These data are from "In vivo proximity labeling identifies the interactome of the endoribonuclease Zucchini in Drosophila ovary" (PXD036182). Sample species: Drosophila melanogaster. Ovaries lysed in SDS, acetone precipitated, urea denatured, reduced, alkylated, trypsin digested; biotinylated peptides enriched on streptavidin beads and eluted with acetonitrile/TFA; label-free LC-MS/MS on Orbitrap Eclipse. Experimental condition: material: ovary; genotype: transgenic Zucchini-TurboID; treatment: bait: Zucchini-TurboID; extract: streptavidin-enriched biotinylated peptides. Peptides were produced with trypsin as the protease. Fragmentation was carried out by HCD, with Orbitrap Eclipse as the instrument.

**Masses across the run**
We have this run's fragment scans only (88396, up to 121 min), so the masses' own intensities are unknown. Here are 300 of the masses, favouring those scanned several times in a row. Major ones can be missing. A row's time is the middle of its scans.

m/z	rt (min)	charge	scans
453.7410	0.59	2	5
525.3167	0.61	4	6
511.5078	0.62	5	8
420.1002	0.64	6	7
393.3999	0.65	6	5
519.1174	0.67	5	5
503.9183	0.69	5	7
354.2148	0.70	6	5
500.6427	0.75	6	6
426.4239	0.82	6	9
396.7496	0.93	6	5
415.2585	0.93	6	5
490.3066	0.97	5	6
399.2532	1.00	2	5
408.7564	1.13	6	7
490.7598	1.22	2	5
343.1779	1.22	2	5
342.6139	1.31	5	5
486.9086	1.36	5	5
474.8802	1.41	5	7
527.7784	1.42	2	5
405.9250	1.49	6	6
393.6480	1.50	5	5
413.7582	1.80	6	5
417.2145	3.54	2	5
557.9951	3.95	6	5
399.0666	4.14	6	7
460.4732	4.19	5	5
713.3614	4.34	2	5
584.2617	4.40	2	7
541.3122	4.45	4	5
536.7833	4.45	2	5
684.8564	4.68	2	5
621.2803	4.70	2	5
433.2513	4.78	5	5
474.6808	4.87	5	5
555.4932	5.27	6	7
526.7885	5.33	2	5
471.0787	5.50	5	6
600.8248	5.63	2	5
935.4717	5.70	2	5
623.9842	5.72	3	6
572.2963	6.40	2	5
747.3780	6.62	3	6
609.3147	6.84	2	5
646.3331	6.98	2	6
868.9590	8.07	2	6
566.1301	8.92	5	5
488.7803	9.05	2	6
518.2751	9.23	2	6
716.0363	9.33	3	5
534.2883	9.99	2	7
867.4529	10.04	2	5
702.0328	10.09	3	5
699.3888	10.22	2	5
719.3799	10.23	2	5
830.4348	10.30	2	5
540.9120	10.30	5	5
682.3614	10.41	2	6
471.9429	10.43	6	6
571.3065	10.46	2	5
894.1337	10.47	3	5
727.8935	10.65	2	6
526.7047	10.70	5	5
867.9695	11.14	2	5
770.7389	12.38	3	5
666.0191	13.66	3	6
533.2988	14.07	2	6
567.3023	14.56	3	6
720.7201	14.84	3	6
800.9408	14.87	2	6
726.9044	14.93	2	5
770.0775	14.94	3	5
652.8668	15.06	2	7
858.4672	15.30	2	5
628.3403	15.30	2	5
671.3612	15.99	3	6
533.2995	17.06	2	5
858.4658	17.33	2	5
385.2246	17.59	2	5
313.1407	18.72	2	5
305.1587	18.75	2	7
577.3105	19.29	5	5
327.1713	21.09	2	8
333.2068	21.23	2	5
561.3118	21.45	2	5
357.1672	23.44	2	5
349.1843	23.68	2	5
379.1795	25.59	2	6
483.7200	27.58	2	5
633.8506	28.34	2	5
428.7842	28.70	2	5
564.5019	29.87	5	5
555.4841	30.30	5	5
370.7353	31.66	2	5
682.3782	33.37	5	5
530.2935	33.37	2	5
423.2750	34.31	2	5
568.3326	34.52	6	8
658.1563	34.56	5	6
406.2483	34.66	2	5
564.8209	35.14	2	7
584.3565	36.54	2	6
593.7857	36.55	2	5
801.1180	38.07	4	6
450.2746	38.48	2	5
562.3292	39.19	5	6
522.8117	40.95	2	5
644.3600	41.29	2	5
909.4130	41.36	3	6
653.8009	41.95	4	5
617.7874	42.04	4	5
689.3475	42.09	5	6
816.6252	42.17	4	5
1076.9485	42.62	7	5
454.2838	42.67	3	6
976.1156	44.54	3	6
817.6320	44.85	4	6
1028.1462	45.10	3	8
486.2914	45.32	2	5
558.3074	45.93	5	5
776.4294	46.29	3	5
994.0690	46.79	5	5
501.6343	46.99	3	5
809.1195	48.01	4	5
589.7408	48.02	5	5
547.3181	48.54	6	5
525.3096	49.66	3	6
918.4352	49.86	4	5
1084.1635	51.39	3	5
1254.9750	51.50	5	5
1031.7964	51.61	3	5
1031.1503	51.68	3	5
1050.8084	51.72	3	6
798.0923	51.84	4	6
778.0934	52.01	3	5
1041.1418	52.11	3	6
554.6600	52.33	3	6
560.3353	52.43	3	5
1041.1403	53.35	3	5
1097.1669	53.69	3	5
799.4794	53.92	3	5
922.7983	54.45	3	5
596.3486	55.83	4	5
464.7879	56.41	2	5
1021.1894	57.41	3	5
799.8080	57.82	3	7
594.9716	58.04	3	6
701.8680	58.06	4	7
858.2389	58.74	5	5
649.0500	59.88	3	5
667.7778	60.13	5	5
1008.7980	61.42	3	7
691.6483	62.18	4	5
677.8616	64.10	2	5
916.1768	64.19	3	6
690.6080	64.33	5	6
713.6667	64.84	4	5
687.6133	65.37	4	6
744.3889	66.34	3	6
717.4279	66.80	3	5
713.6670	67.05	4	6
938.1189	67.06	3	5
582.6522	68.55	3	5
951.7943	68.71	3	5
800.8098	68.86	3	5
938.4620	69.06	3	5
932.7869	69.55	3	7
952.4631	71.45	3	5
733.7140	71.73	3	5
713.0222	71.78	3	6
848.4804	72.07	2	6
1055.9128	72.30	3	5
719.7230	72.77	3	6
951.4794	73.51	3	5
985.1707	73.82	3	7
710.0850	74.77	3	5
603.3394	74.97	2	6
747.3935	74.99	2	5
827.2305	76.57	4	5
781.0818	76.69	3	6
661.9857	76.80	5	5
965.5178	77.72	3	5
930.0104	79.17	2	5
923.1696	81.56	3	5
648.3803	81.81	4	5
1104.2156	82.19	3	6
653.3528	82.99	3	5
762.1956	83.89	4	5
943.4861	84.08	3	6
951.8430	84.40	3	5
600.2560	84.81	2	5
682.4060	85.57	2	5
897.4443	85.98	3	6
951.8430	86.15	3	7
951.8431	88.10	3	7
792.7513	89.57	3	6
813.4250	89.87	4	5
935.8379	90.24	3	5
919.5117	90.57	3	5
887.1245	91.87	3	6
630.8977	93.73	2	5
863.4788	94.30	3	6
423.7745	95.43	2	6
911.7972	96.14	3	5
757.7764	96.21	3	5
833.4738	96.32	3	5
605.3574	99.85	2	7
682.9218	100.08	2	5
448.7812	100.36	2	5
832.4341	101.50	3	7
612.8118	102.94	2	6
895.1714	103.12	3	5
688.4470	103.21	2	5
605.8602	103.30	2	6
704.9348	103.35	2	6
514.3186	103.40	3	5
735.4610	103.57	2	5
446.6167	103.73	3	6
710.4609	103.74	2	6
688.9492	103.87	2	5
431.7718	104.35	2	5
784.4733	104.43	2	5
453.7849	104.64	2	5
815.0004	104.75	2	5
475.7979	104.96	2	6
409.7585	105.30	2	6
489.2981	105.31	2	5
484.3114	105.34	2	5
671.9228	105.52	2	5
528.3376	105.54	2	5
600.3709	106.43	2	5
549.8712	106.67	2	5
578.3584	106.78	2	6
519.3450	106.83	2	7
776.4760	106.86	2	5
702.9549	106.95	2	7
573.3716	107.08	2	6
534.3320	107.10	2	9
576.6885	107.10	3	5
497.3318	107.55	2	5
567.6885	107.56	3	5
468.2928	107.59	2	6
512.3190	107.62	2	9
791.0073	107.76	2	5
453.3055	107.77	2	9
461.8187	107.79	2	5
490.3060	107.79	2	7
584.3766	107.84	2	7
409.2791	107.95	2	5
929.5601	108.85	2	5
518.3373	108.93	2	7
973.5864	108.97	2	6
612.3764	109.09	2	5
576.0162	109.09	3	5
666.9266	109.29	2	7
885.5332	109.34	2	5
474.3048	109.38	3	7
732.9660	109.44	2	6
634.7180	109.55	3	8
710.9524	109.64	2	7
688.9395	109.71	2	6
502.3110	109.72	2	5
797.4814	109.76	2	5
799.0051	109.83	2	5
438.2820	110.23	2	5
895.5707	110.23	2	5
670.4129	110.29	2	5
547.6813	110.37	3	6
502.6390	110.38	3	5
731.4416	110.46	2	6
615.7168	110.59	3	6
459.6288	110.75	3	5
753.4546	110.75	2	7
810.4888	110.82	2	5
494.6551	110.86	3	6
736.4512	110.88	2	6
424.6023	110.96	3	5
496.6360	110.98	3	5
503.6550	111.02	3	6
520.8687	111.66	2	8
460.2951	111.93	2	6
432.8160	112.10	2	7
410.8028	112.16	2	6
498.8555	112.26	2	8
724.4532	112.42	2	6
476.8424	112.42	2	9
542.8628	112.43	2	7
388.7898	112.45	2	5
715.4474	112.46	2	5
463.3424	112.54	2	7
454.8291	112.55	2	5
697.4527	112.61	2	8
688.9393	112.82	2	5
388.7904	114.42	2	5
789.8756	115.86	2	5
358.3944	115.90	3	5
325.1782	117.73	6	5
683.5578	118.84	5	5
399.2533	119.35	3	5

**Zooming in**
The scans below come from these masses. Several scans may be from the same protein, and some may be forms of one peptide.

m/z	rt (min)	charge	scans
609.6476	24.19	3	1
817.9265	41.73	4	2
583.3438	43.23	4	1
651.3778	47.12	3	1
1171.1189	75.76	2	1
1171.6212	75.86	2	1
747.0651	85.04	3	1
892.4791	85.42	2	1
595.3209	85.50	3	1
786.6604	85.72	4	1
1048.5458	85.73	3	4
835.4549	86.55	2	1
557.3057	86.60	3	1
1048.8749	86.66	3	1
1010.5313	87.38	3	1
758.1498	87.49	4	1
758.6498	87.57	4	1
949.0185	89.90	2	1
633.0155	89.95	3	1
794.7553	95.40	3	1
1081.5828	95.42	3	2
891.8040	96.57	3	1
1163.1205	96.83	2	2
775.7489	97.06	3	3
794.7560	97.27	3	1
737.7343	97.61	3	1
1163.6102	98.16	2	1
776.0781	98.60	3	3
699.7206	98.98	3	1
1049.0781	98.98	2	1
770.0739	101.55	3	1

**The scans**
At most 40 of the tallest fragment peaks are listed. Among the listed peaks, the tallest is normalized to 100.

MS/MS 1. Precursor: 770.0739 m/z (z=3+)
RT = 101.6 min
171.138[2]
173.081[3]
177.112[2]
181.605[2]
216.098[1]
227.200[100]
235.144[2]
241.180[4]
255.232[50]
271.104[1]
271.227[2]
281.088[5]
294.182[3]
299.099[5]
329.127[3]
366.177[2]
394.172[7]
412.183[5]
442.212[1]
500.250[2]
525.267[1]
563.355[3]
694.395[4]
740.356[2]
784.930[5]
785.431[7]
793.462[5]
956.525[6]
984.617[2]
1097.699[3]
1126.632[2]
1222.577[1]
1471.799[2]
Peptide: N[-17.0265]NSLLNTPPTFGIYVMGLVFK 35%; NN[-17.0265]SLLNTPPTFGIYVMGLVFK 35%
Protein: Phosphoserine aminotransferase (Psat, Q9VAN0), if the peptide is right
Peak assignments (first sequence):
294.18,y2
563.36,y5
694.40,y6
793.46,y7
956.53,y8
1126.63,y10
1471.80,y13
784.93,y14^2+
299.10,b3
412.18,b4
525.27,b5
740.36,b7
281.09,b3-H2O
394.17,b4-H2O
1222.58,b12-NH3
271.10,a3
500.25,internal PPTFG
785.43,y14^2+ isotope

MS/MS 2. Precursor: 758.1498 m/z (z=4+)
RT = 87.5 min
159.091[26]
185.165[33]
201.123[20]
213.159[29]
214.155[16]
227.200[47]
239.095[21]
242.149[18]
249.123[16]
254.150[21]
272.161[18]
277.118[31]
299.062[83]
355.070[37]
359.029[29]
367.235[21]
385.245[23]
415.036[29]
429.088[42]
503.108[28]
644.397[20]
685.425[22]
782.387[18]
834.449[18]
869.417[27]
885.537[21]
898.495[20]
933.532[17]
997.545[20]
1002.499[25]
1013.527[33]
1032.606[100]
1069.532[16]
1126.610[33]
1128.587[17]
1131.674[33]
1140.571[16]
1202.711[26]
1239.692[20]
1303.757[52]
Peptide: ASLYNAVTLAETQQLANLMLAFYKNNK 60%
Protein: Phosphoserine aminotransferase (Psat, Q9VAN0), if the peptide is right
Peak assignments:
997.55,y8
1128.59,y9
834.45,y14^2+
1013.53,y17^2+
272.16,b3
254.15,b3-H2O

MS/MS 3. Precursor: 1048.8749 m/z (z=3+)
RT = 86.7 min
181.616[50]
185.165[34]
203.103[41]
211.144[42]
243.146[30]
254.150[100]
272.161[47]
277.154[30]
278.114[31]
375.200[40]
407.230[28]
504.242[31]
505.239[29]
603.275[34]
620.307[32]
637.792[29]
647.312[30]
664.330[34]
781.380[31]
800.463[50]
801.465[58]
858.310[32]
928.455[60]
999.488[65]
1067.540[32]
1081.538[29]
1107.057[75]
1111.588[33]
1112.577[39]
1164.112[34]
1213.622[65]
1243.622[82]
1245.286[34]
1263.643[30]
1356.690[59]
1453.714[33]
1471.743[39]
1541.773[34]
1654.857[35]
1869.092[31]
Peptide: ASLYNAVTLAETQQLANLMLAFYKN[+0.9840]NKN 85%
Protein: Phosphoserine aminotransferase (Psat, Q9VAN0)
Peak assignments:
375.20,y3
781.38,y6
928.46,y7
999.49,y8
1112.58,y9
1243.62,y10
1356.69,y11
1541.77,y13
1654.86,y14
1213.62,y21^2+
272.16,b3
620.31,b6
243.15,y2-H2O
1453.71,y12-NH3
254.15,b3-H2O
603.28,b6-NH3
277.15,internal LY
278.11,internal YN

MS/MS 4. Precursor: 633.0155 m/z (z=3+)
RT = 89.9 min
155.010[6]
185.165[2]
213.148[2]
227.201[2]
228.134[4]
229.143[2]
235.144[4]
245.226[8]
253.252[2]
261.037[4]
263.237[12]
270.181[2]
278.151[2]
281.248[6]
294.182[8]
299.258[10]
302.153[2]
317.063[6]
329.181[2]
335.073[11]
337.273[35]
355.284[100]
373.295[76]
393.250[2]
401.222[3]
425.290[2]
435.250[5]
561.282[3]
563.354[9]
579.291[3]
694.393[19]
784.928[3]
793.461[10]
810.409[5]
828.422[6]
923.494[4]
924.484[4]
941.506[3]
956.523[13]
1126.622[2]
Peptide: LNTPPTFGIYVMGLVFK 99%
Protein: Phosphoserine aminotransferase (Psat, Q9VAN0)
Peak assignments:
294.18,y2
393.25,y3
563.35,y5
694.39,y6
793.46,y7
956.52,y8
1126.62,y10
784.93,y14^2+
228.13,b2
329.18,b3
828.42,b8
941.51,b9
810.41,b8-H2O
923.49,b9-H2O
924.48,b9-NH3
270.18,internal GLV
302.15,internal MGL
401.22,internal VMGL

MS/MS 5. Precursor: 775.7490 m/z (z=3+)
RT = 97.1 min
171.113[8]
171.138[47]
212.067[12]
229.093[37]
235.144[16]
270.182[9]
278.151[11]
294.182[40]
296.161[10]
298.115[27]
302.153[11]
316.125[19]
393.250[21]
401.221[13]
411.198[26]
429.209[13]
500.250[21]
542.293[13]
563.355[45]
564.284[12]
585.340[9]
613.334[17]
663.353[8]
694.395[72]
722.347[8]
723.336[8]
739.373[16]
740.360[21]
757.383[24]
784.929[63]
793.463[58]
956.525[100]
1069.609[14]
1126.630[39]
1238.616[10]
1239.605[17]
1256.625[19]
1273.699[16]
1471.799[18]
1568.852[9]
Against scan 4, this peptide measures about 428.20 Da heavier. The peaks in common include scan 4's y2, y3, y5, y6, y7, y8, y10 and y14^2+. Shifted by that mass: scan 4's b3 to 757.38 (b7 here), b8 to 1256.63 (b12 here).
Peptide: NNSLLNTPPTFGIYVMGLVFK 99%
Protein: Phosphoserine aminotransferase (Psat, Q9VAN0)
Peak assignments:
294.18,y2
393.25,y3
563.36,y5
694.40,y6
793.46,y7
956.53,y8
1069.61,y9
1126.63,y10
1273.70,y11
1471.80,y13
1568.85,y14
784.93,y14^2+
229.09,b2
316.13,b3
429.21,b4
542.29,b5
757.38,b7
1256.63,b12
212.07,b2-NH3
298.12,b3-H2O
411.20,b4-H2O
739.37,b7-H2O
740.36,b7-NH3
1238.62,b12-H2O
1239.61,b12-NH3
171.11,internal GI
270.18,internal GLV
278.15,internal TPP-H2O
296.16,internal TPP
302.15,internal MGL
401.22,internal VMGL
500.25,internal PPTFG
613.33,internal PPTFGI

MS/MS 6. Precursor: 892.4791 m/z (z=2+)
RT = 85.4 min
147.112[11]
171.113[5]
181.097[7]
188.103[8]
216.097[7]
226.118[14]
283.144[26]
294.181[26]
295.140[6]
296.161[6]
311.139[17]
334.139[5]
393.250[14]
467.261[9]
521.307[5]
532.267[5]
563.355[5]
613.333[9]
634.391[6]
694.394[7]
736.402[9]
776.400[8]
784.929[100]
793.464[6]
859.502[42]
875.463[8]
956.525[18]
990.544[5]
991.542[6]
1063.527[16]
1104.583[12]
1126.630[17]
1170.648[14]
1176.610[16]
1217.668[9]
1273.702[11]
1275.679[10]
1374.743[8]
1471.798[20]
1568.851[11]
Against scan 4, the neutral mass is about 113.08 Da lighter. Recurring here: that scan's y2, y3, y5, y6, y7, y8, y10 and y14^2+. Moved by the same mass: that scan's b3 to 216.10 (b2 here).
Peptide: NTPPTFGIYVMGLVFK 99%
Protein: Phosphoserine aminotransferase (Psat, Q9VAN0)
Peak assignments:
147.11,y1
294.18,y2
393.25,y3
563.36,y5
694.39,y6
793.46,y7
956.53,y8
1126.63,y10
1273.70,y11
1374.74,y12
1471.80,y13
736.40,y13^2+
1568.85,y14
784.93,y14^2+
216.10,b2
295.14,b3-H2O
188.10,a2
171.11,internal GI
296.16,internal TPP
613.33,internal PPTFGI

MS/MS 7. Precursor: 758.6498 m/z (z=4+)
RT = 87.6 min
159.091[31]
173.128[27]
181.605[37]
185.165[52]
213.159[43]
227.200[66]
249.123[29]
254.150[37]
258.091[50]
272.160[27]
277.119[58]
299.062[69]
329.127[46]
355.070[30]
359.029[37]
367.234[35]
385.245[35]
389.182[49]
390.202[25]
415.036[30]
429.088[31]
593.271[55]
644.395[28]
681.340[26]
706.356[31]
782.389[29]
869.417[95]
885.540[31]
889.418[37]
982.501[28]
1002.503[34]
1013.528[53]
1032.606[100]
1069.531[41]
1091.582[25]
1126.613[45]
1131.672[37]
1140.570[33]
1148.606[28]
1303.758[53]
Peptide: ASLYNAVTLAETQQLANLMLAFYKNNK via the M+2 peak 35%
Protein: Phosphoserine aminotransferase (Psat, Q9VAN0), if the peptide is right
Peak assignments:
1013.53,y17^2+
272.16,b3
254.15,b3-H2O

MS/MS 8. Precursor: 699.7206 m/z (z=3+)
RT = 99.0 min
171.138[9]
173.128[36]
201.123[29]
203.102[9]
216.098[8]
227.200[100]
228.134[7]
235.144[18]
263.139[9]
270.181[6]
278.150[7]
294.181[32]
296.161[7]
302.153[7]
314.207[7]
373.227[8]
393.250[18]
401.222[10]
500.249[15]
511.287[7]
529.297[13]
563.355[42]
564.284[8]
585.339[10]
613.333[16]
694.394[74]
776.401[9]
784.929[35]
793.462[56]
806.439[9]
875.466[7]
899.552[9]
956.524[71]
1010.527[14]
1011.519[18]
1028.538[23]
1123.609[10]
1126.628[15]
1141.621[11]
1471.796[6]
Relative to scan 4, the neutral mass is about 200.12 Da heavier. Recurring here: scan 4's y2, y3, y5, y6, y7, y8, y10 and y14^2+. Shifted by that mass: that scan's b3 to 529.30 (b5 here), b8 to 1028.54 (b10 here), b9 to 1141.62 (b11 here).
Peptide: SLLNTPPTFGIYVMGLVFK 99%
Protein: Phosphoserine aminotransferase (Psat, Q9VAN0)
Peak assignments:
294.18,y2
393.25,y3
563.36,y5
694.39,y6
793.46,y7
956.52,y8
1126.63,y10
1471.80,y13
784.93,y14^2+
201.12,b2
314.21,b3
529.30,b5
1028.54,b10
1141.62,b11
511.29,b5-H2O
806.44,b8-H2O
1010.53,b10-H2O
1011.52,b10-NH3
1123.61,b11-H2O
173.13,a2
216.10,internal NT
228.13,internal LN
235.14,internal YV-CO
263.14,internal YV
270.18,internal GLV
278.15,internal TPP-H2O
296.16,internal TPP
302.15,internal MGL
401.22,internal VMGL
500.25,internal PPTFG
613.33,internal PPTFGI

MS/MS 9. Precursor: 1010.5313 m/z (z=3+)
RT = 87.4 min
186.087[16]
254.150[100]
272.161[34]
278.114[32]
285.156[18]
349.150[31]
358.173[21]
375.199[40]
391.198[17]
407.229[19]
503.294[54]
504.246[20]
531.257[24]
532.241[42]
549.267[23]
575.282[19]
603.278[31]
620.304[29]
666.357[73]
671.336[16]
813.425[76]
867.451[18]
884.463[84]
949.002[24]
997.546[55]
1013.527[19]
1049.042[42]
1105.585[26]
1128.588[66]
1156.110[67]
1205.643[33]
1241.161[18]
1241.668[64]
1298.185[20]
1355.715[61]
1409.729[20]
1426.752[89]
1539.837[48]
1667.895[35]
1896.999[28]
Relative to scan 3, this peptide measures about 115.03 Da lighter. Shared peaks include scan 3's b3 and b6. Moved by the same mass: that scan's y6 to 666.36 (y5 here), y7 to 813.43 (y6 here), y8 to 884.46 (y7 here), y9 to 997.55 (y8 here), y10 to 1128.59 (y9 here).
Peptide: ASLYNAVTLAETQQLANLMLAFYKNNK 99%
Protein: Phosphoserine aminotransferase (Psat, Q9VAN0)
Peak assignments:
375.20,y3
503.29,y4
666.36,y5
813.43,y6
884.46,y7
997.55,y8
1128.59,y9
1241.67,y10
1355.72,y11
1426.75,y12
1539.84,y13
1667.90,y14
1897.00,y16
949.00,y16^2+
1013.53,y17^2+
1049.04,y18^2+
1105.59,y19^2+
1156.11,y20^2+
1205.64,y21^2+
1241.16,y22^2+
1298.19,y23^2+
272.16,b3
549.27,b5
620.30,b6
358.17,y3-NH3
1409.73,y12-NH3
254.15,b3-H2O
531.26,b5-H2O
532.24,b5-NH3
603.28,b6-NH3
186.09,internal NA
278.11,internal YN
285.16,internal NAV
349.15,internal YNA
391.20,internal LYN

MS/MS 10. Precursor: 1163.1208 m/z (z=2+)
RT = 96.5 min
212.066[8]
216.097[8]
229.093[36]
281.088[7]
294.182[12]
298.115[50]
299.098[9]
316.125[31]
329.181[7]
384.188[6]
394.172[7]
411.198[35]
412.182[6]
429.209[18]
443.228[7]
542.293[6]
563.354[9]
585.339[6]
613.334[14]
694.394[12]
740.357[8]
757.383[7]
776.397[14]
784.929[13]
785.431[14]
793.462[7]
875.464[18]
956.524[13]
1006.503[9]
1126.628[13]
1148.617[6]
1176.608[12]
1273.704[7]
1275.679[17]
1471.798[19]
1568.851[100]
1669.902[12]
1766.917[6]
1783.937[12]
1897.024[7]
The same neutral mass as scan 5, in a different charge state. The peaks in common include scan 5's y6, y7, y8, y10, y11, y13, y14 and y14^2+.
Peptide: NNSLLNTPPTFGIYVMGLVFK 99%
Protein: Phosphoserine aminotransferase (Psat, Q9VAN0)
Peak assignments:
294.18,y2
563.35,y5
694.39,y6
793.46,y7
956.52,y8
1126.63,y10
1273.70,y11
1471.80,y13
1568.85,y14
784.93,y14^2+
1669.90,y15
1783.94,y16
1897.02,y17
229.09,b2
316.13,b3
429.21,b4
542.29,b5
757.38,b7
1766.92,y16-NH3
212.07,b2-NH3
298.12,b3-H2O
299.10,b3-NH3
411.20,b4-H2O
412.18,b4-NH3
740.36,b7-NH3
216.10,internal NT
329.18,internal LNT
443.23,internal PPTF
613.33,internal PPTFGI
785.43,y14^2+ isotope

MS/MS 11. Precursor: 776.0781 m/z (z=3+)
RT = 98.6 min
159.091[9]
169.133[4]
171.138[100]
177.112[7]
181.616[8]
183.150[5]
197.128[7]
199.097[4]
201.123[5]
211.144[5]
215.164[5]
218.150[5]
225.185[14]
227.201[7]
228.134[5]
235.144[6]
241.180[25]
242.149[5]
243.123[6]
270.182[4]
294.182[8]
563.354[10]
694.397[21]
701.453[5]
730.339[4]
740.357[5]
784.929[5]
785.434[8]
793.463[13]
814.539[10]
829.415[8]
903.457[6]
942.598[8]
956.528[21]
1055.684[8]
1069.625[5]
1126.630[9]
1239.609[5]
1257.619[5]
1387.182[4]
Peptide: NN[+0.9840]SLLNTPPTFGIYVMGLVFK 35%; N[+0.9840]NSLLNTPPTFGIYVMGLVFK 30%; NNSLLN[+0.9840]TPPTFGIYVMGLVFK 20%
Protein: Phosphoserine aminotransferase (Psat, Q9VAN0)
Peak assignments (first sequence):
294.18,y2
197.13,y3^2+
563.35,y5
694.40,y6
793.46,y7
956.53,y8
1069.63,y9
1126.63,y10
784.93,y14^2+
1257.62,b12
740.36,b7-H2O
1239.61,b12-H2O
270.18,internal GLV
785.43,y14^2+ isotope

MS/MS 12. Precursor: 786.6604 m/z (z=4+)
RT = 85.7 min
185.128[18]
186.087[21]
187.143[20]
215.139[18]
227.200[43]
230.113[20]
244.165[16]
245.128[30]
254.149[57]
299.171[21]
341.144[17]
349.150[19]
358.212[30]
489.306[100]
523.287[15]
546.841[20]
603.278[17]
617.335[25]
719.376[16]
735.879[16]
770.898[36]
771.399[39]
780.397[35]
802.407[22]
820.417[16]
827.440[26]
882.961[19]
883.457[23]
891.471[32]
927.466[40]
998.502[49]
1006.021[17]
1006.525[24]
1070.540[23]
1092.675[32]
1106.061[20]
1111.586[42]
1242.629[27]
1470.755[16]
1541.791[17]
Compared with scan 3, this peptide measures about 0.99 Da lighter. Shifted by that mass: that scan's y6 to 780.40, y7 to 927.47, y8 to 998.50, y9 to 1111.59, y10 to 1242.63.
Peptide: ASLYNAVTLAETQQLANLMLAFYKNNKN 99%
Protein: Phosphoserine aminotransferase (Psat, Q9VAN0)
Peak assignments:
617.34,y5
780.40,y6
927.47,y7
998.50,y8
1111.59,y9
1242.63,y10
770.90,y13^2+
827.44,y14^2+
891.47,y15^2+
1006.02,y17^2+
1070.54,y18^2+
1106.06,y19^2+
719.38,b7
820.42,b8
882.96,y15-NH3^2+
254.15,b3-H2O
603.28,b6-NH3
802.41,b8-H2O
244.17,a3
185.13,internal LA
186.09,internal NA
187.14,internal TL-CO
215.14,internal TL
230.11,internal TQ
299.17,internal LAN
349.15,internal YNA
358.21,internal LML
771.40,y13^2+ isotope
883.46,y15-NH3^2+ isotope
1006.53,y17^2+ isotope

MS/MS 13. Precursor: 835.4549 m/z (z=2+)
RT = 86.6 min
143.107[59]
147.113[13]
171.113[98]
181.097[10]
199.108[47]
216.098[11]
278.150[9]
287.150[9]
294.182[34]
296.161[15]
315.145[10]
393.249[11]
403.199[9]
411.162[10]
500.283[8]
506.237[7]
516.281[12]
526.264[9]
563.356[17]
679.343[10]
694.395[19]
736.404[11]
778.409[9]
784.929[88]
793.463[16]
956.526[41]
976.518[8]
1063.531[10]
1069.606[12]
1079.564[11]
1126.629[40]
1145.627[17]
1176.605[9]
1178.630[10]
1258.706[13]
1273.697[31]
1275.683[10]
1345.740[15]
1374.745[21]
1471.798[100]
Relative to scan 6, the neutral mass is about 114.05 Da lighter. Recurring here: scan 6's y7, y8, y10, y11, y12, y13, y13^2+ and y14^2+.
Peptide: TPPTFGIYVMGLVFK 99%
Protein: Phosphoserine aminotransferase (Psat, Q9VAN0)
Peak assignments:
147.11,y1
294.18,y2
393.25,y3
563.36,y5
694.40,y6
793.46,y7
956.53,y8
1069.61,y9
1126.63,y10
1273.70,y11
1374.75,y12
1471.80,y13
736.40,y13^2+
784.93,y14^2+
199.11,b2
296.16,b3
976.52,b9
181.10,b2-H2O
278.15,b3-H2O
526.26,b5-H2O
171.11,a2
403.20,internal PTFG
516.28,internal PTFGI
679.34,internal PTFGIY

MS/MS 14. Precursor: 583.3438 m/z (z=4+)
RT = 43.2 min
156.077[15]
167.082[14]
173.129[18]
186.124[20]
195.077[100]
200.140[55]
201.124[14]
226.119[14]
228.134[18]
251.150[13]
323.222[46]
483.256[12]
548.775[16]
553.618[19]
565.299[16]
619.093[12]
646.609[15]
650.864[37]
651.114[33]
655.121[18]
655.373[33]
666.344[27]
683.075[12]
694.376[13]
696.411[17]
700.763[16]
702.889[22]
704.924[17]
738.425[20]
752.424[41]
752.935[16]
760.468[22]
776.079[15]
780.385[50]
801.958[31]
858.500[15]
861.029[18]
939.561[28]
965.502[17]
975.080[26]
Peptide: NIGPAGTTVIIVRDDLIGKHLK 60%
Protein: Phosphoserine aminotransferase (Psat, Q9VAN0), if the peptide is right
Peak assignments:
760.47,y13^2+
939.56,y17^2+
975.08,y18^2+
228.13,b2
200.14,a2

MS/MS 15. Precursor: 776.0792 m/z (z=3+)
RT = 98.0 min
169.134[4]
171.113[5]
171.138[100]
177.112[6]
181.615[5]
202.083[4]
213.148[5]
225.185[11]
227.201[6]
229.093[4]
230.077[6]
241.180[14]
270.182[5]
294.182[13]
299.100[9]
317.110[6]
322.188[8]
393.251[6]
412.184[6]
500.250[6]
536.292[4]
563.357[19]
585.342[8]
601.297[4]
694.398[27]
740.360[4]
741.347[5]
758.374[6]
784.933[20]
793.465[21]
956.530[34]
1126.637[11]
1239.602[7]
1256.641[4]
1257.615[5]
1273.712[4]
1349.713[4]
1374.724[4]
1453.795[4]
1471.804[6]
Compared with scan 10, this peptide measures about 0.99 Da heavier. Recurring here: scan 10's y5, y6, y7, y8, y10, y11, y13 and y14^2+. Shifted by that mass: that scan's b2 to 230.08, b3 to 317.11, b7 to 758.37.
Peptide: N[+0.9840]NSLLNTPPTFGIYVMGLVFK 55%; NN[+0.9840]SLLNTPPTFGIYVMGLVFK 40%
Protein: Phosphoserine aminotransferase (Psat, Q9VAN0)
Peak assignments (first sequence):
294.18,y2
393.25,y3
563.36,y5
694.40,y6
793.47,y7
956.53,y8
1126.64,y10
1273.71,y11
1471.80,y13
784.93,y14^2+
230.08,b2
317.11,b3
758.37,b7
1257.62,b12
1453.80,y13-H2O
299.10,b3-H2O
412.18,b4-H2O
740.36,b7-H2O
741.35,b7-NH3
1239.60,b12-H2O
202.08,a2
171.11,internal GI
270.18,internal GLV
500.25,internal PPTFG

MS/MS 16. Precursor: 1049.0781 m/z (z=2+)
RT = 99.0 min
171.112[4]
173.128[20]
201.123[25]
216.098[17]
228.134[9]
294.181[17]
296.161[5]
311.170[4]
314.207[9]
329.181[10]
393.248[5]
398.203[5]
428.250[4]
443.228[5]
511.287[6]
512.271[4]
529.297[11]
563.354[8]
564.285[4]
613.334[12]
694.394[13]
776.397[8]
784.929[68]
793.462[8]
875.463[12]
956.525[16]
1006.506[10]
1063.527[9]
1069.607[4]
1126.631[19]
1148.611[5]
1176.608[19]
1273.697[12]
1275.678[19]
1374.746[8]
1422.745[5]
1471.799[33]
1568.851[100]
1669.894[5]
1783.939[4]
The same neutral mass as scan 8, in a different charge state and at about the same time. Shared peaks include that scan's y3, y5, y6, y7, y8, y10, y13 and y14^2+.
Peptide: SLLNTPPTFGIYVMGLVFK 99%
Protein: Phosphoserine aminotransferase (Psat, Q9VAN0)
Peak assignments:
294.18,y2
393.25,y3
563.35,y5
694.39,y6
793.46,y7
956.53,y8
1069.61,y9
1126.63,y10
1273.70,y11
1374.75,y12
1471.80,y13
1568.85,y14
784.93,y14^2+
1669.89,y15
1783.94,y16
201.12,b2
314.21,b3
428.25,b4
529.30,b5
511.29,b5-H2O
512.27,b5-NH3
173.13,a2
171.11,internal GI
216.10,internal NT
228.13,internal LN
296.16,internal TPP
311.17,internal LNT-H2O
329.18,internal LNT
443.23,internal PPTF
613.33,internal PPTFGI

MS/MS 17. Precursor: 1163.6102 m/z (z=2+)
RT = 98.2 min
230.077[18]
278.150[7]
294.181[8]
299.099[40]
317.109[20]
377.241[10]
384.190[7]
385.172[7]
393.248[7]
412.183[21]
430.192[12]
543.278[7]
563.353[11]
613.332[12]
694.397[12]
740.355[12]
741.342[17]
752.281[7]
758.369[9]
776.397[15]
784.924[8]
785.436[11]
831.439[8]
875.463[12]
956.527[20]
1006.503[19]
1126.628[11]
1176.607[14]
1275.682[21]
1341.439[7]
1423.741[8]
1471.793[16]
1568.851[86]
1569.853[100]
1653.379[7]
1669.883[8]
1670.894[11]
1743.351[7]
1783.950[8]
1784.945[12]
Relative to scan 10, this peptide measures about 0.98 Da heavier. Recurring here: scan 10's y6, y8, y10, y13, y14, y14^2+, y15 and y16. Shifted by that mass: that scan's b2 to 230.08, b3 to 317.11, b4 to 430.19, b5 to 543.28, b7 to 758.37.
Peptide: N[+0.9840]NSLLNTPPTFGIYVMGLVFK 60%; NN[+0.9840]SLLNTPPTFGIYVMGLVFK 35%
Protein: Phosphoserine aminotransferase (Psat, Q9VAN0)
Peak assignments (first sequence):
294.18,y2
393.25,y3
563.35,y5
694.40,y6
956.53,y8
1126.63,y10
1471.79,y13
1568.85,y14
784.92,y14^2+
1669.88,y15
1783.95,y16
230.08,b2
317.11,b3
430.19,b4
543.28,b5
758.37,b7
299.10,b3-H2O
412.18,b4-H2O
740.36,b7-H2O
741.34,b7-NH3
613.33,internal PPTFGI
1569.85,y14 isotope
1670.89,y15 isotope
1784.95,y16 isotope

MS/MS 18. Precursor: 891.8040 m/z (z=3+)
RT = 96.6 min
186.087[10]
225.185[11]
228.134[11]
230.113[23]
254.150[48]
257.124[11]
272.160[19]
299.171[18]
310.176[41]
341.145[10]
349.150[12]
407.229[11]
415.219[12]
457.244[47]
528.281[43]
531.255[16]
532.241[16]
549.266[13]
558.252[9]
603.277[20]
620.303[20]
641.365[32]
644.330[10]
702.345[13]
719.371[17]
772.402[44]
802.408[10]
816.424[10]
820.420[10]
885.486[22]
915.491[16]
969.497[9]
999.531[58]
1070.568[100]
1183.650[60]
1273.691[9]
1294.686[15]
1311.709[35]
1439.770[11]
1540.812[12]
Relative to scan 9, the neutral mass is about 356.18 Da lighter. The peaks in common include scan 9's b3, b5 and b6. Moved by the same mass: that scan's y5 to 310.18 (y2 here), y6 to 457.24 (y3 here), y7 to 528.28 (y4 here), y8 to 641.37 (y5 here), y9 to 772.40 (y6 here).
Peptide: ASLYNAVTLAETQQLANLMLAFYK 99%
Protein: Phosphoserine aminotransferase (Psat, Q9VAN0)
Peak assignments:
310.18,y2
457.24,y3
528.28,y4
641.37,y5
772.40,y6
885.49,y7
999.53,y8
1070.57,y9
1183.65,y10
1311.71,y11
1439.77,y12
1540.81,y13
272.16,b3
549.27,b5
620.30,b6
719.37,b7
820.42,b8
1294.69,y11-NH3
969.50,y17-NH3^2+
254.15,b3-H2O
531.26,b5-H2O
532.24,b5-NH3
603.28,b6-NH3
702.35,b7-NH3
802.41,b8-H2O
915.49,b9-H2O
186.09,internal NA
228.13,internal NL
230.11,internal TQ
257.12,internal QQ
299.17,internal LAN
349.15,internal YNA
415.22,internal TLAE

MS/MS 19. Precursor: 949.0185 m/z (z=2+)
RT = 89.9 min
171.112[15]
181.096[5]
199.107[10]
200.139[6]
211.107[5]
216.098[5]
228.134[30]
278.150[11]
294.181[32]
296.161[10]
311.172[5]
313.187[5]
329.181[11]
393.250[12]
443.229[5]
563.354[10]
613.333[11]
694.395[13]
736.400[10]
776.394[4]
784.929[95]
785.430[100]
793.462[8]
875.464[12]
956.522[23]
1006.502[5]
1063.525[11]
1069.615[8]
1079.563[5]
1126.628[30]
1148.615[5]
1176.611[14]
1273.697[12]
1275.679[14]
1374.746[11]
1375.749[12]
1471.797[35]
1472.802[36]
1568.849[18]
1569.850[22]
Same neutral mass as scan 4, in a different charge state and at about the same time. Recurring here: that scan's y2, y3, y5, y6, y7, y8, y10 and y14^2+.
Peptide: LNTPPTFGIYVMGLVFK 99%
Protein: Phosphoserine aminotransferase (Psat, Q9VAN0)
Peak assignments:
294.18,y2
393.25,y3
563.35,y5
694.40,y6
793.46,y7
956.52,y8
1069.62,y9
1126.63,y10
1273.70,y11
1374.75,y12
1471.80,y13
736.40,y13^2+
1568.85,y14
784.93,y14^2+
228.13,b2
329.18,b3
211.11,b2-NH3
311.17,b3-H2O
200.14,a2
171.11,internal GI
181.10,internal TP-H2O
199.11,internal TP
216.10,internal NT
278.15,internal TPP-H2O
296.16,internal TPP
443.23,internal PPTF
613.33,internal PPTFGI
785.43,y14^2+ isotope
1375.75,y12 isotope
1472.80,y13 isotope
1569.85,y14 isotope

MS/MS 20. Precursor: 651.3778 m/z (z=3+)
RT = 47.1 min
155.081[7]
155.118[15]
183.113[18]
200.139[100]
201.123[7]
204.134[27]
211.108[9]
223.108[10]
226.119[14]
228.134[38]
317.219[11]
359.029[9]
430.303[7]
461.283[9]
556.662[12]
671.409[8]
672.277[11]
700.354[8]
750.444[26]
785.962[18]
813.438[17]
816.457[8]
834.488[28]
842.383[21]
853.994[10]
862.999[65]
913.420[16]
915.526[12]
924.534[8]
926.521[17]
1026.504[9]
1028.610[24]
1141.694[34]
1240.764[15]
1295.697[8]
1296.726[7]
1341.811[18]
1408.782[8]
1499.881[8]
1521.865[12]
Peptide: NIGPAGTTVIIVRDDLIGK 99%
Protein: Phosphoserine aminotransferase (Psat, Q9VAN0)
Peak assignments:
204.13,y2
317.22,y3
430.30,y4
816.46,y7
915.53,y8
1028.61,y9
1141.69,y10
1240.76,y11
1341.81,y12
671.41,y12^2+
1499.88,y14
750.44,y14^2+
785.96,y15^2+
834.49,y16^2+
556.66,y16^3+
863.00,y17^2+
228.13,b2
853.99,y17-H2O^2+
211.11,b2-NH3
200.14,a2
155.08,internal GP
183.11,internal TV-H2O
201.12,internal TV
226.12,internal GPA

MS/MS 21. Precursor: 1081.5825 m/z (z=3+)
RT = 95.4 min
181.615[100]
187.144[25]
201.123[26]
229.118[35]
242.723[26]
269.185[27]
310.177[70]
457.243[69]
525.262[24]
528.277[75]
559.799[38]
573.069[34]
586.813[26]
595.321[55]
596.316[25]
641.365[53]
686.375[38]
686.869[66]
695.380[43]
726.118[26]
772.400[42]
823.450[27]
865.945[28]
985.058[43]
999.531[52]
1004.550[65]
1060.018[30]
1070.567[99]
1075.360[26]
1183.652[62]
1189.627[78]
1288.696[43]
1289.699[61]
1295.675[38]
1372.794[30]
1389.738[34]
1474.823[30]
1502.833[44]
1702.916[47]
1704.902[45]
Compared with scan 18, the neutral mass is about 569.34 Da heavier. Shared peaks include that scan's y2, y3, y4, y6, y8, y9 and y10. Shifted by that mass: scan 18's b6 to 1189.63 (b12 here), b7 to 1288.70 (b13 here), b8 to 1389.74 (b14 here).
Peptide: SVGGIRASLYNAVTLAETQQLANLMLAFYK 99%
Protein: Phosphoserine aminotransferase (Psat, Q9VAN0)
Peak assignments:
310.18,y2
457.24,y3
528.28,y4
772.40,y6
999.53,y8
1070.57,y9
1183.65,y10
641.37,b7
1004.55,b10
559.80,b11^2+
1189.63,b12
595.32,b12^2+
1288.70,b13
1389.74,b14
695.38,b14^2+
1502.83,b15
1702.92,b17
586.81,b12-NH3^2+
686.38,b14-H2O^2+
686.87,b14-NH3^2+
201.12,internal SL
1289.70,b13 isotope

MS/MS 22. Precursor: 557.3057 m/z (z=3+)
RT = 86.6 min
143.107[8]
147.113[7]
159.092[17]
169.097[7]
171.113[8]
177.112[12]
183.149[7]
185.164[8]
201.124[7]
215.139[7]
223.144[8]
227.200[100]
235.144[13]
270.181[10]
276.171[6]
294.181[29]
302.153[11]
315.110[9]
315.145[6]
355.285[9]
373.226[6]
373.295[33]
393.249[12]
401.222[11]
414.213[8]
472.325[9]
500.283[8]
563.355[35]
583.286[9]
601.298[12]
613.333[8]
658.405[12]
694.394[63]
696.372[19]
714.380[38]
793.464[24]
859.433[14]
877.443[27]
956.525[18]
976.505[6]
Same neutral mass as scan 13, in a different charge state and at about the same time. Recurring here: that scan's b9, y1, y2, y3, y5, y6, y7 and y8.
Peptide: TPPTFGIYVMGLVFK 99%
Protein: Phosphoserine aminotransferase (Psat, Q9VAN0)
Peak assignments:
147.11,y1
294.18,y2
393.25,y3
563.36,y5
694.39,y6
793.46,y7
956.53,y8
601.30,b6
714.38,b7
877.44,b8
976.51,b9
276.17,y2-H2O
583.29,b6-H2O
696.37,b7-H2O
859.43,b8-H2O
171.11,a2
270.18,internal GLV
302.15,internal MGL
401.22,internal VMGL
613.33,internal PPTFGI

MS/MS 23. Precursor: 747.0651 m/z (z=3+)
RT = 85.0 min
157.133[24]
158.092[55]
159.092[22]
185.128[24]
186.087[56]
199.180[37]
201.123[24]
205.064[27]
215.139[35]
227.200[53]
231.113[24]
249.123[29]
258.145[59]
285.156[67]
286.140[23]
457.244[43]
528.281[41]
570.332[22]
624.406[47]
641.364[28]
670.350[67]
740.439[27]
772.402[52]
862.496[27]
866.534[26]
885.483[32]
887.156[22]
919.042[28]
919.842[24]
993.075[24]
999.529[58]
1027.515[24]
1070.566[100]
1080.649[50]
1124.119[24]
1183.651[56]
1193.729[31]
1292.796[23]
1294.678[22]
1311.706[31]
Relative to scan 18, this peptide measures about 434.22 Da lighter. The peaks in common include scan 18's y4, y5, y6, y7, y8, y9, y10 and y11. Moved by the same mass: that scan's b6 to 186.09 (b2 here), b7 to 285.16 (b3 here).
Peptide: NAVTLAETQQLANLMLAFYK 99%
Protein: Phosphoserine aminotransferase (Psat, Q9VAN0)
Peak assignments:
457.24,y3
528.28,y4
641.36,y5
772.40,y6
885.48,y7
999.53,y8
1070.57,y9
1183.65,y10
1311.71,y11
186.09,b2
285.16,b3
1294.68,y11-NH3
158.09,a2
157.13,internal LA-CO
185.13,internal LA
201.12,internal VT
215.14,internal TL

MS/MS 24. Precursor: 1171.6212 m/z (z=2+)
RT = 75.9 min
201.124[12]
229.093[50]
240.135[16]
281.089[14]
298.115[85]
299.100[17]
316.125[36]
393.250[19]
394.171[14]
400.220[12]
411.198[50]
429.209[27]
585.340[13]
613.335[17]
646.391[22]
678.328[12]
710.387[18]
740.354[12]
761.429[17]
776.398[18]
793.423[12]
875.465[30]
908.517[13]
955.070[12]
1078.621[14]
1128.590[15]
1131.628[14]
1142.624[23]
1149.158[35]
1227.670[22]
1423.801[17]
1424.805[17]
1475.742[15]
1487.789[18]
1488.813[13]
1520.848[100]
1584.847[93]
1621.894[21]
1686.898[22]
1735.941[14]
Peptide: NNSLLNTPPTFGIYVM[+15.9949]GLVFK via the M+1 peak 90%
Protein: Phosphoserine aminotransferase (Psat, Q9VAN0)
Peak assignments:
393.25,y3
710.39,y6
1142.62,y10
1487.79,y13
1584.85,y14
229.09,b2
316.13,b3
429.21,b4
646.39,y6-CH4SO
908.52,y8-CH4SO
1078.62,y10-CH4SO
1423.80,y13-CH4SO
1520.85,y14-CH4SO
1621.89,y15-CH4SO
1735.94,y16-CH4SO
298.12,b3-H2O
299.10,b3-NH3
411.20,b4-H2O
740.35,b7-NH3
201.12,internal SL
613.34,internal PPTFGI
1424.81,y13-CH4SO isotope

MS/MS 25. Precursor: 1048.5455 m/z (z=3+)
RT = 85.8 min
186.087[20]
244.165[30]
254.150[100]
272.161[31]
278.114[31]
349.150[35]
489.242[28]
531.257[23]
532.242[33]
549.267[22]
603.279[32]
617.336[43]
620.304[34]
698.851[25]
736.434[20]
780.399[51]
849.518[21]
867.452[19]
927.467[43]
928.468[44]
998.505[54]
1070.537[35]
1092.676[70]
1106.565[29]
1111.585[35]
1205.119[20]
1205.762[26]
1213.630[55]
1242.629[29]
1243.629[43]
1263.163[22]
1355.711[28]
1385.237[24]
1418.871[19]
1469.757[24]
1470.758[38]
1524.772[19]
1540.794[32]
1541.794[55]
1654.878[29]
The same neutral mass as scan 12, at another charge and at about the same time. Shared peaks include that scan's y5, y6, y7, y8, y9, y10 and y18^2+.
Peptide: ASLYNAVTLAETQQLANLMLAFYKNNKN 99%
Protein: Phosphoserine aminotransferase (Psat, Q9VAN0)
Peak assignments:
489.24,y4
617.34,y5
780.40,y6
927.47,y7
998.51,y8
1111.59,y9
1242.63,y10
1355.71,y11
1469.76,y12
1540.79,y13
1070.54,y18^2+
272.16,b3
549.27,b5
620.30,b6
254.15,b3-H2O
531.26,b5-H2O
532.24,b5-NH3
603.28,b6-NH3
244.17,a3
186.09,internal NA
278.11,internal YN
349.15,internal YNA
928.47,y7 isotope
1243.63,y10 isotope
1470.76,y12 isotope
1541.79,y13 isotope

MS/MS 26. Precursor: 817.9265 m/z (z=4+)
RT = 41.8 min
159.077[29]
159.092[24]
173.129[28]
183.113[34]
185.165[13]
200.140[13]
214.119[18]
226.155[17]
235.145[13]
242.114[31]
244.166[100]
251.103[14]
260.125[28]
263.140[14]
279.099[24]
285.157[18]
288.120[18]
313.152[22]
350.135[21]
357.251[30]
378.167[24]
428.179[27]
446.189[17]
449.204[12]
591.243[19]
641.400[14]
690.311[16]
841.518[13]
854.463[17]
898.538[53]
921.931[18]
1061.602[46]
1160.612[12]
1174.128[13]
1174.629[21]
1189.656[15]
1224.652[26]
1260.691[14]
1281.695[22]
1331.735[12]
Peptide: TGTADYVITGSWSAKAAKEAAQYGTVNAVLPK 90%
Protein: Phosphoserine aminotransferase (Psat, Q9VAN0)
Peak assignments:
244.17,y2
357.25,y3
641.40,y6
841.52,y8
898.54,y9
1061.60,y10
1189.66,y11
1260.69,y12
1331.74,y13
1174.13,y23^2+
1224.65,y24^2+
854.46,y25^3+
159.08,b2
260.13,b3
446.19,b5
226.16,y2-H2O
242.11,b3-H2O
313.15,b4-H2O
428.18,b5-H2O
591.24,b6-H2O
690.31,b7-H2O
200.14,internal AK
214.12,internal VN
235.15,internal YV-CO
251.10,internal DY-CO
263.14,internal YV
279.10,internal DY
285.16,internal VNA
288.12,internal TAD
350.14,internal ADY
378.17,internal DYV
449.20,internal ADYV
159.09,imm W
1174.63,y23^2+ isotope

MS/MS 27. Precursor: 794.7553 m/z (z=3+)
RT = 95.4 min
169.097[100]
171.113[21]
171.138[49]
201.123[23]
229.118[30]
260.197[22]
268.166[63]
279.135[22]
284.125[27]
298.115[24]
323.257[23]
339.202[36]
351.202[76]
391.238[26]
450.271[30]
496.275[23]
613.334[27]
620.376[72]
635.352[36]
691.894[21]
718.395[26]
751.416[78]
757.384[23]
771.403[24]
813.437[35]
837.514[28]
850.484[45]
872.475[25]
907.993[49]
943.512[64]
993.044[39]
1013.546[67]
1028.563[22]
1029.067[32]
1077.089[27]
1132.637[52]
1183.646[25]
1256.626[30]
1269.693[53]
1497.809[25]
Peptide: unknown

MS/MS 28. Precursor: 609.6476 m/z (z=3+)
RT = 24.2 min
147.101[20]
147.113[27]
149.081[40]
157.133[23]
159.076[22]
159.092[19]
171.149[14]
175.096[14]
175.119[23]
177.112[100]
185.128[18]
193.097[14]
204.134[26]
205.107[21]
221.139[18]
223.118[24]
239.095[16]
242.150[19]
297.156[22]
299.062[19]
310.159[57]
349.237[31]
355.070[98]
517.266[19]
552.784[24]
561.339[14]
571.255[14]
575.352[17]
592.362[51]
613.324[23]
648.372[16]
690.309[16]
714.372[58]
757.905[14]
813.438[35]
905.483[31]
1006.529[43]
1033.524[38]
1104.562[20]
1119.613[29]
Peptide: TGTADYVITGSWSAKAAK 90%
Protein: Phosphoserine aminotransferase (Psat, Q9VAN0)
Peak assignments:
147.11,y1
575.35,y6
905.48,y9
1006.53,y10
1119.61,y11
159.08,b2
690.31,b7-H2O
159.09,imm W

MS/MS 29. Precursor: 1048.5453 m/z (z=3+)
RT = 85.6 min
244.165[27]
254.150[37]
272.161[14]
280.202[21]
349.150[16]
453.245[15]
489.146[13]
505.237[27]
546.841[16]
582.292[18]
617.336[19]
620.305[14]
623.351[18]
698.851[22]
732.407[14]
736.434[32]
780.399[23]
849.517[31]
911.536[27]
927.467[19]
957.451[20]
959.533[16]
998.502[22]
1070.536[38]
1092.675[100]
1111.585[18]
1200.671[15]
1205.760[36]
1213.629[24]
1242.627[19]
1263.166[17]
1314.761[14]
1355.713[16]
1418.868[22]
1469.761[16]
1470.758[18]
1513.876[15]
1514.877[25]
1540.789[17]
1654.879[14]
The same precursor as scan 25 and at about the same time. The peaks in common include scan 25's y7, y8, y9, y10, y11, y12, y13 and y18^2+.
Peptide: ASLYNAVTLAETQQLANLMLAFYKNNKN 90%
Protein: Phosphoserine aminotransferase (Psat, Q9VAN0)
Peak assignments:
617.34,y5
780.40,y6
927.47,y7
998.50,y8
1111.59,y9
1242.63,y10
1355.71,y11
1469.76,y12
1540.79,y13
1070.54,y18^2+
272.16,b3
620.31,b6
254.15,b3-H2O
244.17,a3
349.15,internal YNA
1470.76,y12 isotope

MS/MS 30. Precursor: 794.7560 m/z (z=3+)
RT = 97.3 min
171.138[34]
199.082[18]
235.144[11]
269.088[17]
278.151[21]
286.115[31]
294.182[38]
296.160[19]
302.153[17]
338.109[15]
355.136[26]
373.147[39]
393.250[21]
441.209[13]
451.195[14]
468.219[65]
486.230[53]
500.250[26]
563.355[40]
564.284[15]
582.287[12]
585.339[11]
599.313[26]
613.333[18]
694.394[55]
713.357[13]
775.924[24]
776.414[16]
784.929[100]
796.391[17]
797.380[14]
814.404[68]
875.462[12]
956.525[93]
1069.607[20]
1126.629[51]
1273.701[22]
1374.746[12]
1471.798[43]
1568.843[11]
Compared with scan 10, the neutral mass is about 57.02 Da heavier. Recurring here: scan 10's y5, y6, y8, y10, y11, y13, y14 and y14^2+. Shifted by that mass: that scan's b2 to 286.12, b3 to 373.15, b4 to 486.23, b5 to 599.31, b7 to 814.40.
Peptide: [+57.0215]-NNSLLNTPPTFGIYVMGLVFK 70%
Protein: Phosphoserine aminotransferase (Psat, Q9VAN0), if the peptide is right
Peak assignments:
294.18,y2
393.25,y3
563.36,y5
694.39,y6
956.53,y8
1069.61,y9
1126.63,y10
1273.70,y11
1374.75,y12
1471.80,y13
1568.84,y14
784.93,y14^2+
286.12,b2
373.15,b3
486.23,b4
599.31,b5
713.36,b6
814.40,b7
775.92,y14-H2O^2+
776.41,y14-NH3^2+
269.09,b2-NH3
355.14,b3-H2O
468.22,b4-H2O
582.29,b5-NH3
796.39,b7-H2O
797.38,b7-NH3
278.15,internal TPP-H2O
296.16,internal TPP
302.15,internal MGL
500.25,internal PPTFG
613.33,internal PPTFGI

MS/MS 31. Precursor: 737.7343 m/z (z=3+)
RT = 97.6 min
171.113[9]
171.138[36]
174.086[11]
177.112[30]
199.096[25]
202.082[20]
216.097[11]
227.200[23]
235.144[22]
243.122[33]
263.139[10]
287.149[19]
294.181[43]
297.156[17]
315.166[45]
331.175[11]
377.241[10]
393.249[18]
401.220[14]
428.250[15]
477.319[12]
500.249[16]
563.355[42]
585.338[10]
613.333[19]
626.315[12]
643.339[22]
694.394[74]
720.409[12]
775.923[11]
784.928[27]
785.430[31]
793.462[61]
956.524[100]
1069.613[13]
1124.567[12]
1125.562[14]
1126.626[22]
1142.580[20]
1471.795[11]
Against scan 16, the neutral mass is about 114.04 Da heavier. Recurring here: that scan's y5, y6, y7, y8, y9, y10, y13 and y14^2+. Moved by the same mass: that scan's b2 to 315.17 (b3 here), b3 to 428.25 (b4 here), b5 to 643.34 (b6 here).
Peptide: NSLLNTPPTFGIYVMGLVFK 99%
Protein: Phosphoserine aminotransferase (Psat, Q9VAN0)
Peak assignments:
294.18,y2
393.25,y3
563.36,y5
694.39,y6
793.46,y7
956.52,y8
1069.61,y9
1126.63,y10
1471.80,y13
784.93,y14^2+
202.08,b2
315.17,b3
428.25,b4
643.34,b6
1142.58,b11
775.92,y14-H2O^2+
297.16,b3-H2O
626.32,b6-NH3
1124.57,b11-H2O
1125.56,b11-NH3
174.09,a2
171.11,internal GI
216.10,internal NT
235.14,internal YV-CO
263.14,internal YV
401.22,internal VMGL
500.25,internal PPTFG
613.33,internal PPTFGI
785.43,y14^2+ isotope

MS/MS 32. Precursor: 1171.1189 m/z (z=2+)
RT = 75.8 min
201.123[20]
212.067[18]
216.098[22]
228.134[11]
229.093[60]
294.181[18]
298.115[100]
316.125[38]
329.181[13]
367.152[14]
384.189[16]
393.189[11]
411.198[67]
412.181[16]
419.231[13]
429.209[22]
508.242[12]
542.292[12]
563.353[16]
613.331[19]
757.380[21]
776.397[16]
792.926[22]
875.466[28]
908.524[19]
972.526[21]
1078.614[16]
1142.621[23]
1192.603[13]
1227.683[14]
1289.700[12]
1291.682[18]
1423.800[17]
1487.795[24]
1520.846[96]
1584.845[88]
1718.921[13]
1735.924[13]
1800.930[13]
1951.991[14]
Relative to scan 10, this peptide measures about 16.00 Da heavier. The peaks in common include scan 10's b2, b3, b4, b5, b7, y2 and y5. Shifted by that mass: scan 10's y8 to 972.53, y10 to 1142.62, y11 to 1289.70, y13 to 1487.80, y14 to 1584.85.
Peptide: NNSLLNTPPTFGIYVM[+15.9949]GLVFK 99%
Protein: Phosphoserine aminotransferase (Psat, Q9VAN0)
Peak assignments:
294.18,y2
563.35,y5
972.53,y8
1142.62,y10
1289.70,y11
1487.80,y13
1584.85,y14
792.93,y14^2+
229.09,b2
316.13,b3
429.21,b4
542.29,b5
757.38,b7
908.52,y8-CH4SO
1423.80,y13-CH4SO
1520.85,y14-CH4SO
212.07,b2-NH3
298.12,b3-H2O
411.20,b4-H2O
412.18,b4-NH3
201.12,internal SL
216.10,internal NT
228.13,internal LN
329.18,internal LNT
419.23,internal TFGI
613.33,internal PPTFGI

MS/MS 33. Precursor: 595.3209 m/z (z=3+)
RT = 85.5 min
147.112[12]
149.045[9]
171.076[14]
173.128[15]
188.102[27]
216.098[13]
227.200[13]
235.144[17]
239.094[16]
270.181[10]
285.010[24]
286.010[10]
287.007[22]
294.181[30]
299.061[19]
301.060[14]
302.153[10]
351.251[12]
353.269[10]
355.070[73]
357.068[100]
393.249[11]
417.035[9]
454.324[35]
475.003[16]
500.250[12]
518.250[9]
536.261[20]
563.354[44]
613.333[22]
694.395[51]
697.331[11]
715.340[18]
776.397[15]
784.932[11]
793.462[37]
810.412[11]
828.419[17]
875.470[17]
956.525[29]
The same neutral mass as scan 6, at another charge and at about the same time. The peaks in common include scan 6's y1, y2, y3, y5, y6, y7, y8 and y14^2+.
Peptide: NTPPTFGIYVMGLVFK 99%
Protein: Phosphoserine aminotransferase (Psat, Q9VAN0)
Peak assignments:
147.11,y1
294.18,y2
393.25,y3
563.35,y5
694.40,y6
793.46,y7
956.53,y8
784.93,y14^2+
216.10,b2
715.34,b7
828.42,b8
697.33,b7-H2O
810.41,b8-H2O
188.10,a2
270.18,internal GLV
302.15,internal MGL
500.25,internal PPTFG
613.33,internal PPTFGI

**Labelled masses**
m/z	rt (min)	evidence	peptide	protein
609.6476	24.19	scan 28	TGTADYVITGSWSAKAAK	Psat
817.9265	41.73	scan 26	TGTADYVITGSWSAKAAKEAAQYGTVNAVLPK	Psat
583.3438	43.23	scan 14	NIGPAGTTVIIVRDDLIGKHLK (uncertain)	Psat, if the peptide is right
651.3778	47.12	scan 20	NIGPAGTTVIIVRDDLIGK	Psat
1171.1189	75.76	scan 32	NNSLLNTPPTFGIYVM[+15.9949]GLVFK	Psat
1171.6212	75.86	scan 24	NNSLLNTPPTFGIYVM[+15.9949]GLVFK via the M+1 peak	Psat
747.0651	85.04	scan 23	NAVTLAETQQLANLMLAFYK	Psat
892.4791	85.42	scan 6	NTPPTFGIYVMGLVFK	Psat
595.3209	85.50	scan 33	NTPPTFGIYVMGLVFK	Psat
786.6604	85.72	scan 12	ASLYNAVTLAETQQLANLMLAFYKNNKN	Psat
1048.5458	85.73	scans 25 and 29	ASLYNAVTLAETQQLANLMLAFYKNNKN	Psat
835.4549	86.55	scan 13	TPPTFGIYVMGLVFK	Psat
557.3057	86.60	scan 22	TPPTFGIYVMGLVFK	Psat
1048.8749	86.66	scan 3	ASLYNAVTLAETQQLANLMLAFYKN[+0.9840]NKN	Psat
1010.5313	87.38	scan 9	ASLYNAVTLAETQQLANLMLAFYKNNK	Psat
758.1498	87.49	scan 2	ASLYNAVTLAETQQLANLMLAFYKNNK (uncertain)	Psat, if the peptide is right
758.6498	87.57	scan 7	ASLYNAVTLAETQQLANLMLAFYKNNK via the M+2 peak (only a guess)	Psat, if the peptide is right
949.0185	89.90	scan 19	LNTPPTFGIYVMGLVFK	Psat
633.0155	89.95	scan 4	LNTPPTFGIYVMGLVFK	Psat
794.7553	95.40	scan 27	unassigned	-
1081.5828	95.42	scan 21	SVGGIRASLYNAVTLAETQQLANLMLAFYK	Psat
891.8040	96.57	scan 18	ASLYNAVTLAETQQLANLMLAFYK	Psat
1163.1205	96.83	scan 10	NNSLLNTPPTFGIYVMGLVFK	Psat
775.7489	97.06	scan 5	NNSLLNTPPTFGIYVMGLVFK	Psat
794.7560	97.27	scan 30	[+57.0215]-NNSLLNTPPTFGIYVMGLVFK (uncertain)	Psat, if the peptide is right
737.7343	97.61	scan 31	NSLLNTPPTFGIYVMGLVFK	Psat
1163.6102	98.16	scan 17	N[+0.9840]NSLLNTPPTFGIYVMGLVFK (site uncertain)	Psat
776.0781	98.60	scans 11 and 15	N[+0.9840]NSLLNTPPTFGIYVMGLVFK (site uncertain)	Psat
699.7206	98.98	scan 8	SLLNTPPTFGIYVMGLVFK	Psat
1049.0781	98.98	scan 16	SLLNTPPTFGIYVMGLVFK	Psat
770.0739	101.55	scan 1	N[-17.0265]NSLLNTPPTFGIYVMGLVFK (only a guess)	Psat, if the peptide is right

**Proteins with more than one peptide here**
- Scans 3, 4, 5, 6, 8, 9, 10, 11, 12, 13, 15, 16, 17, 18, 19, 20, 21, 22, 23, 24, 25, 26, 28, 29, 31, 32 and 33: 14 peptides of Phosphoserine aminotransferase (Psat, Q9VAN0). These scans cover residues 89-120, 195-213, 230-250 and 331-364 of its 364 residues. Scans 1, 2, 7, 14 and 30 may belong here too.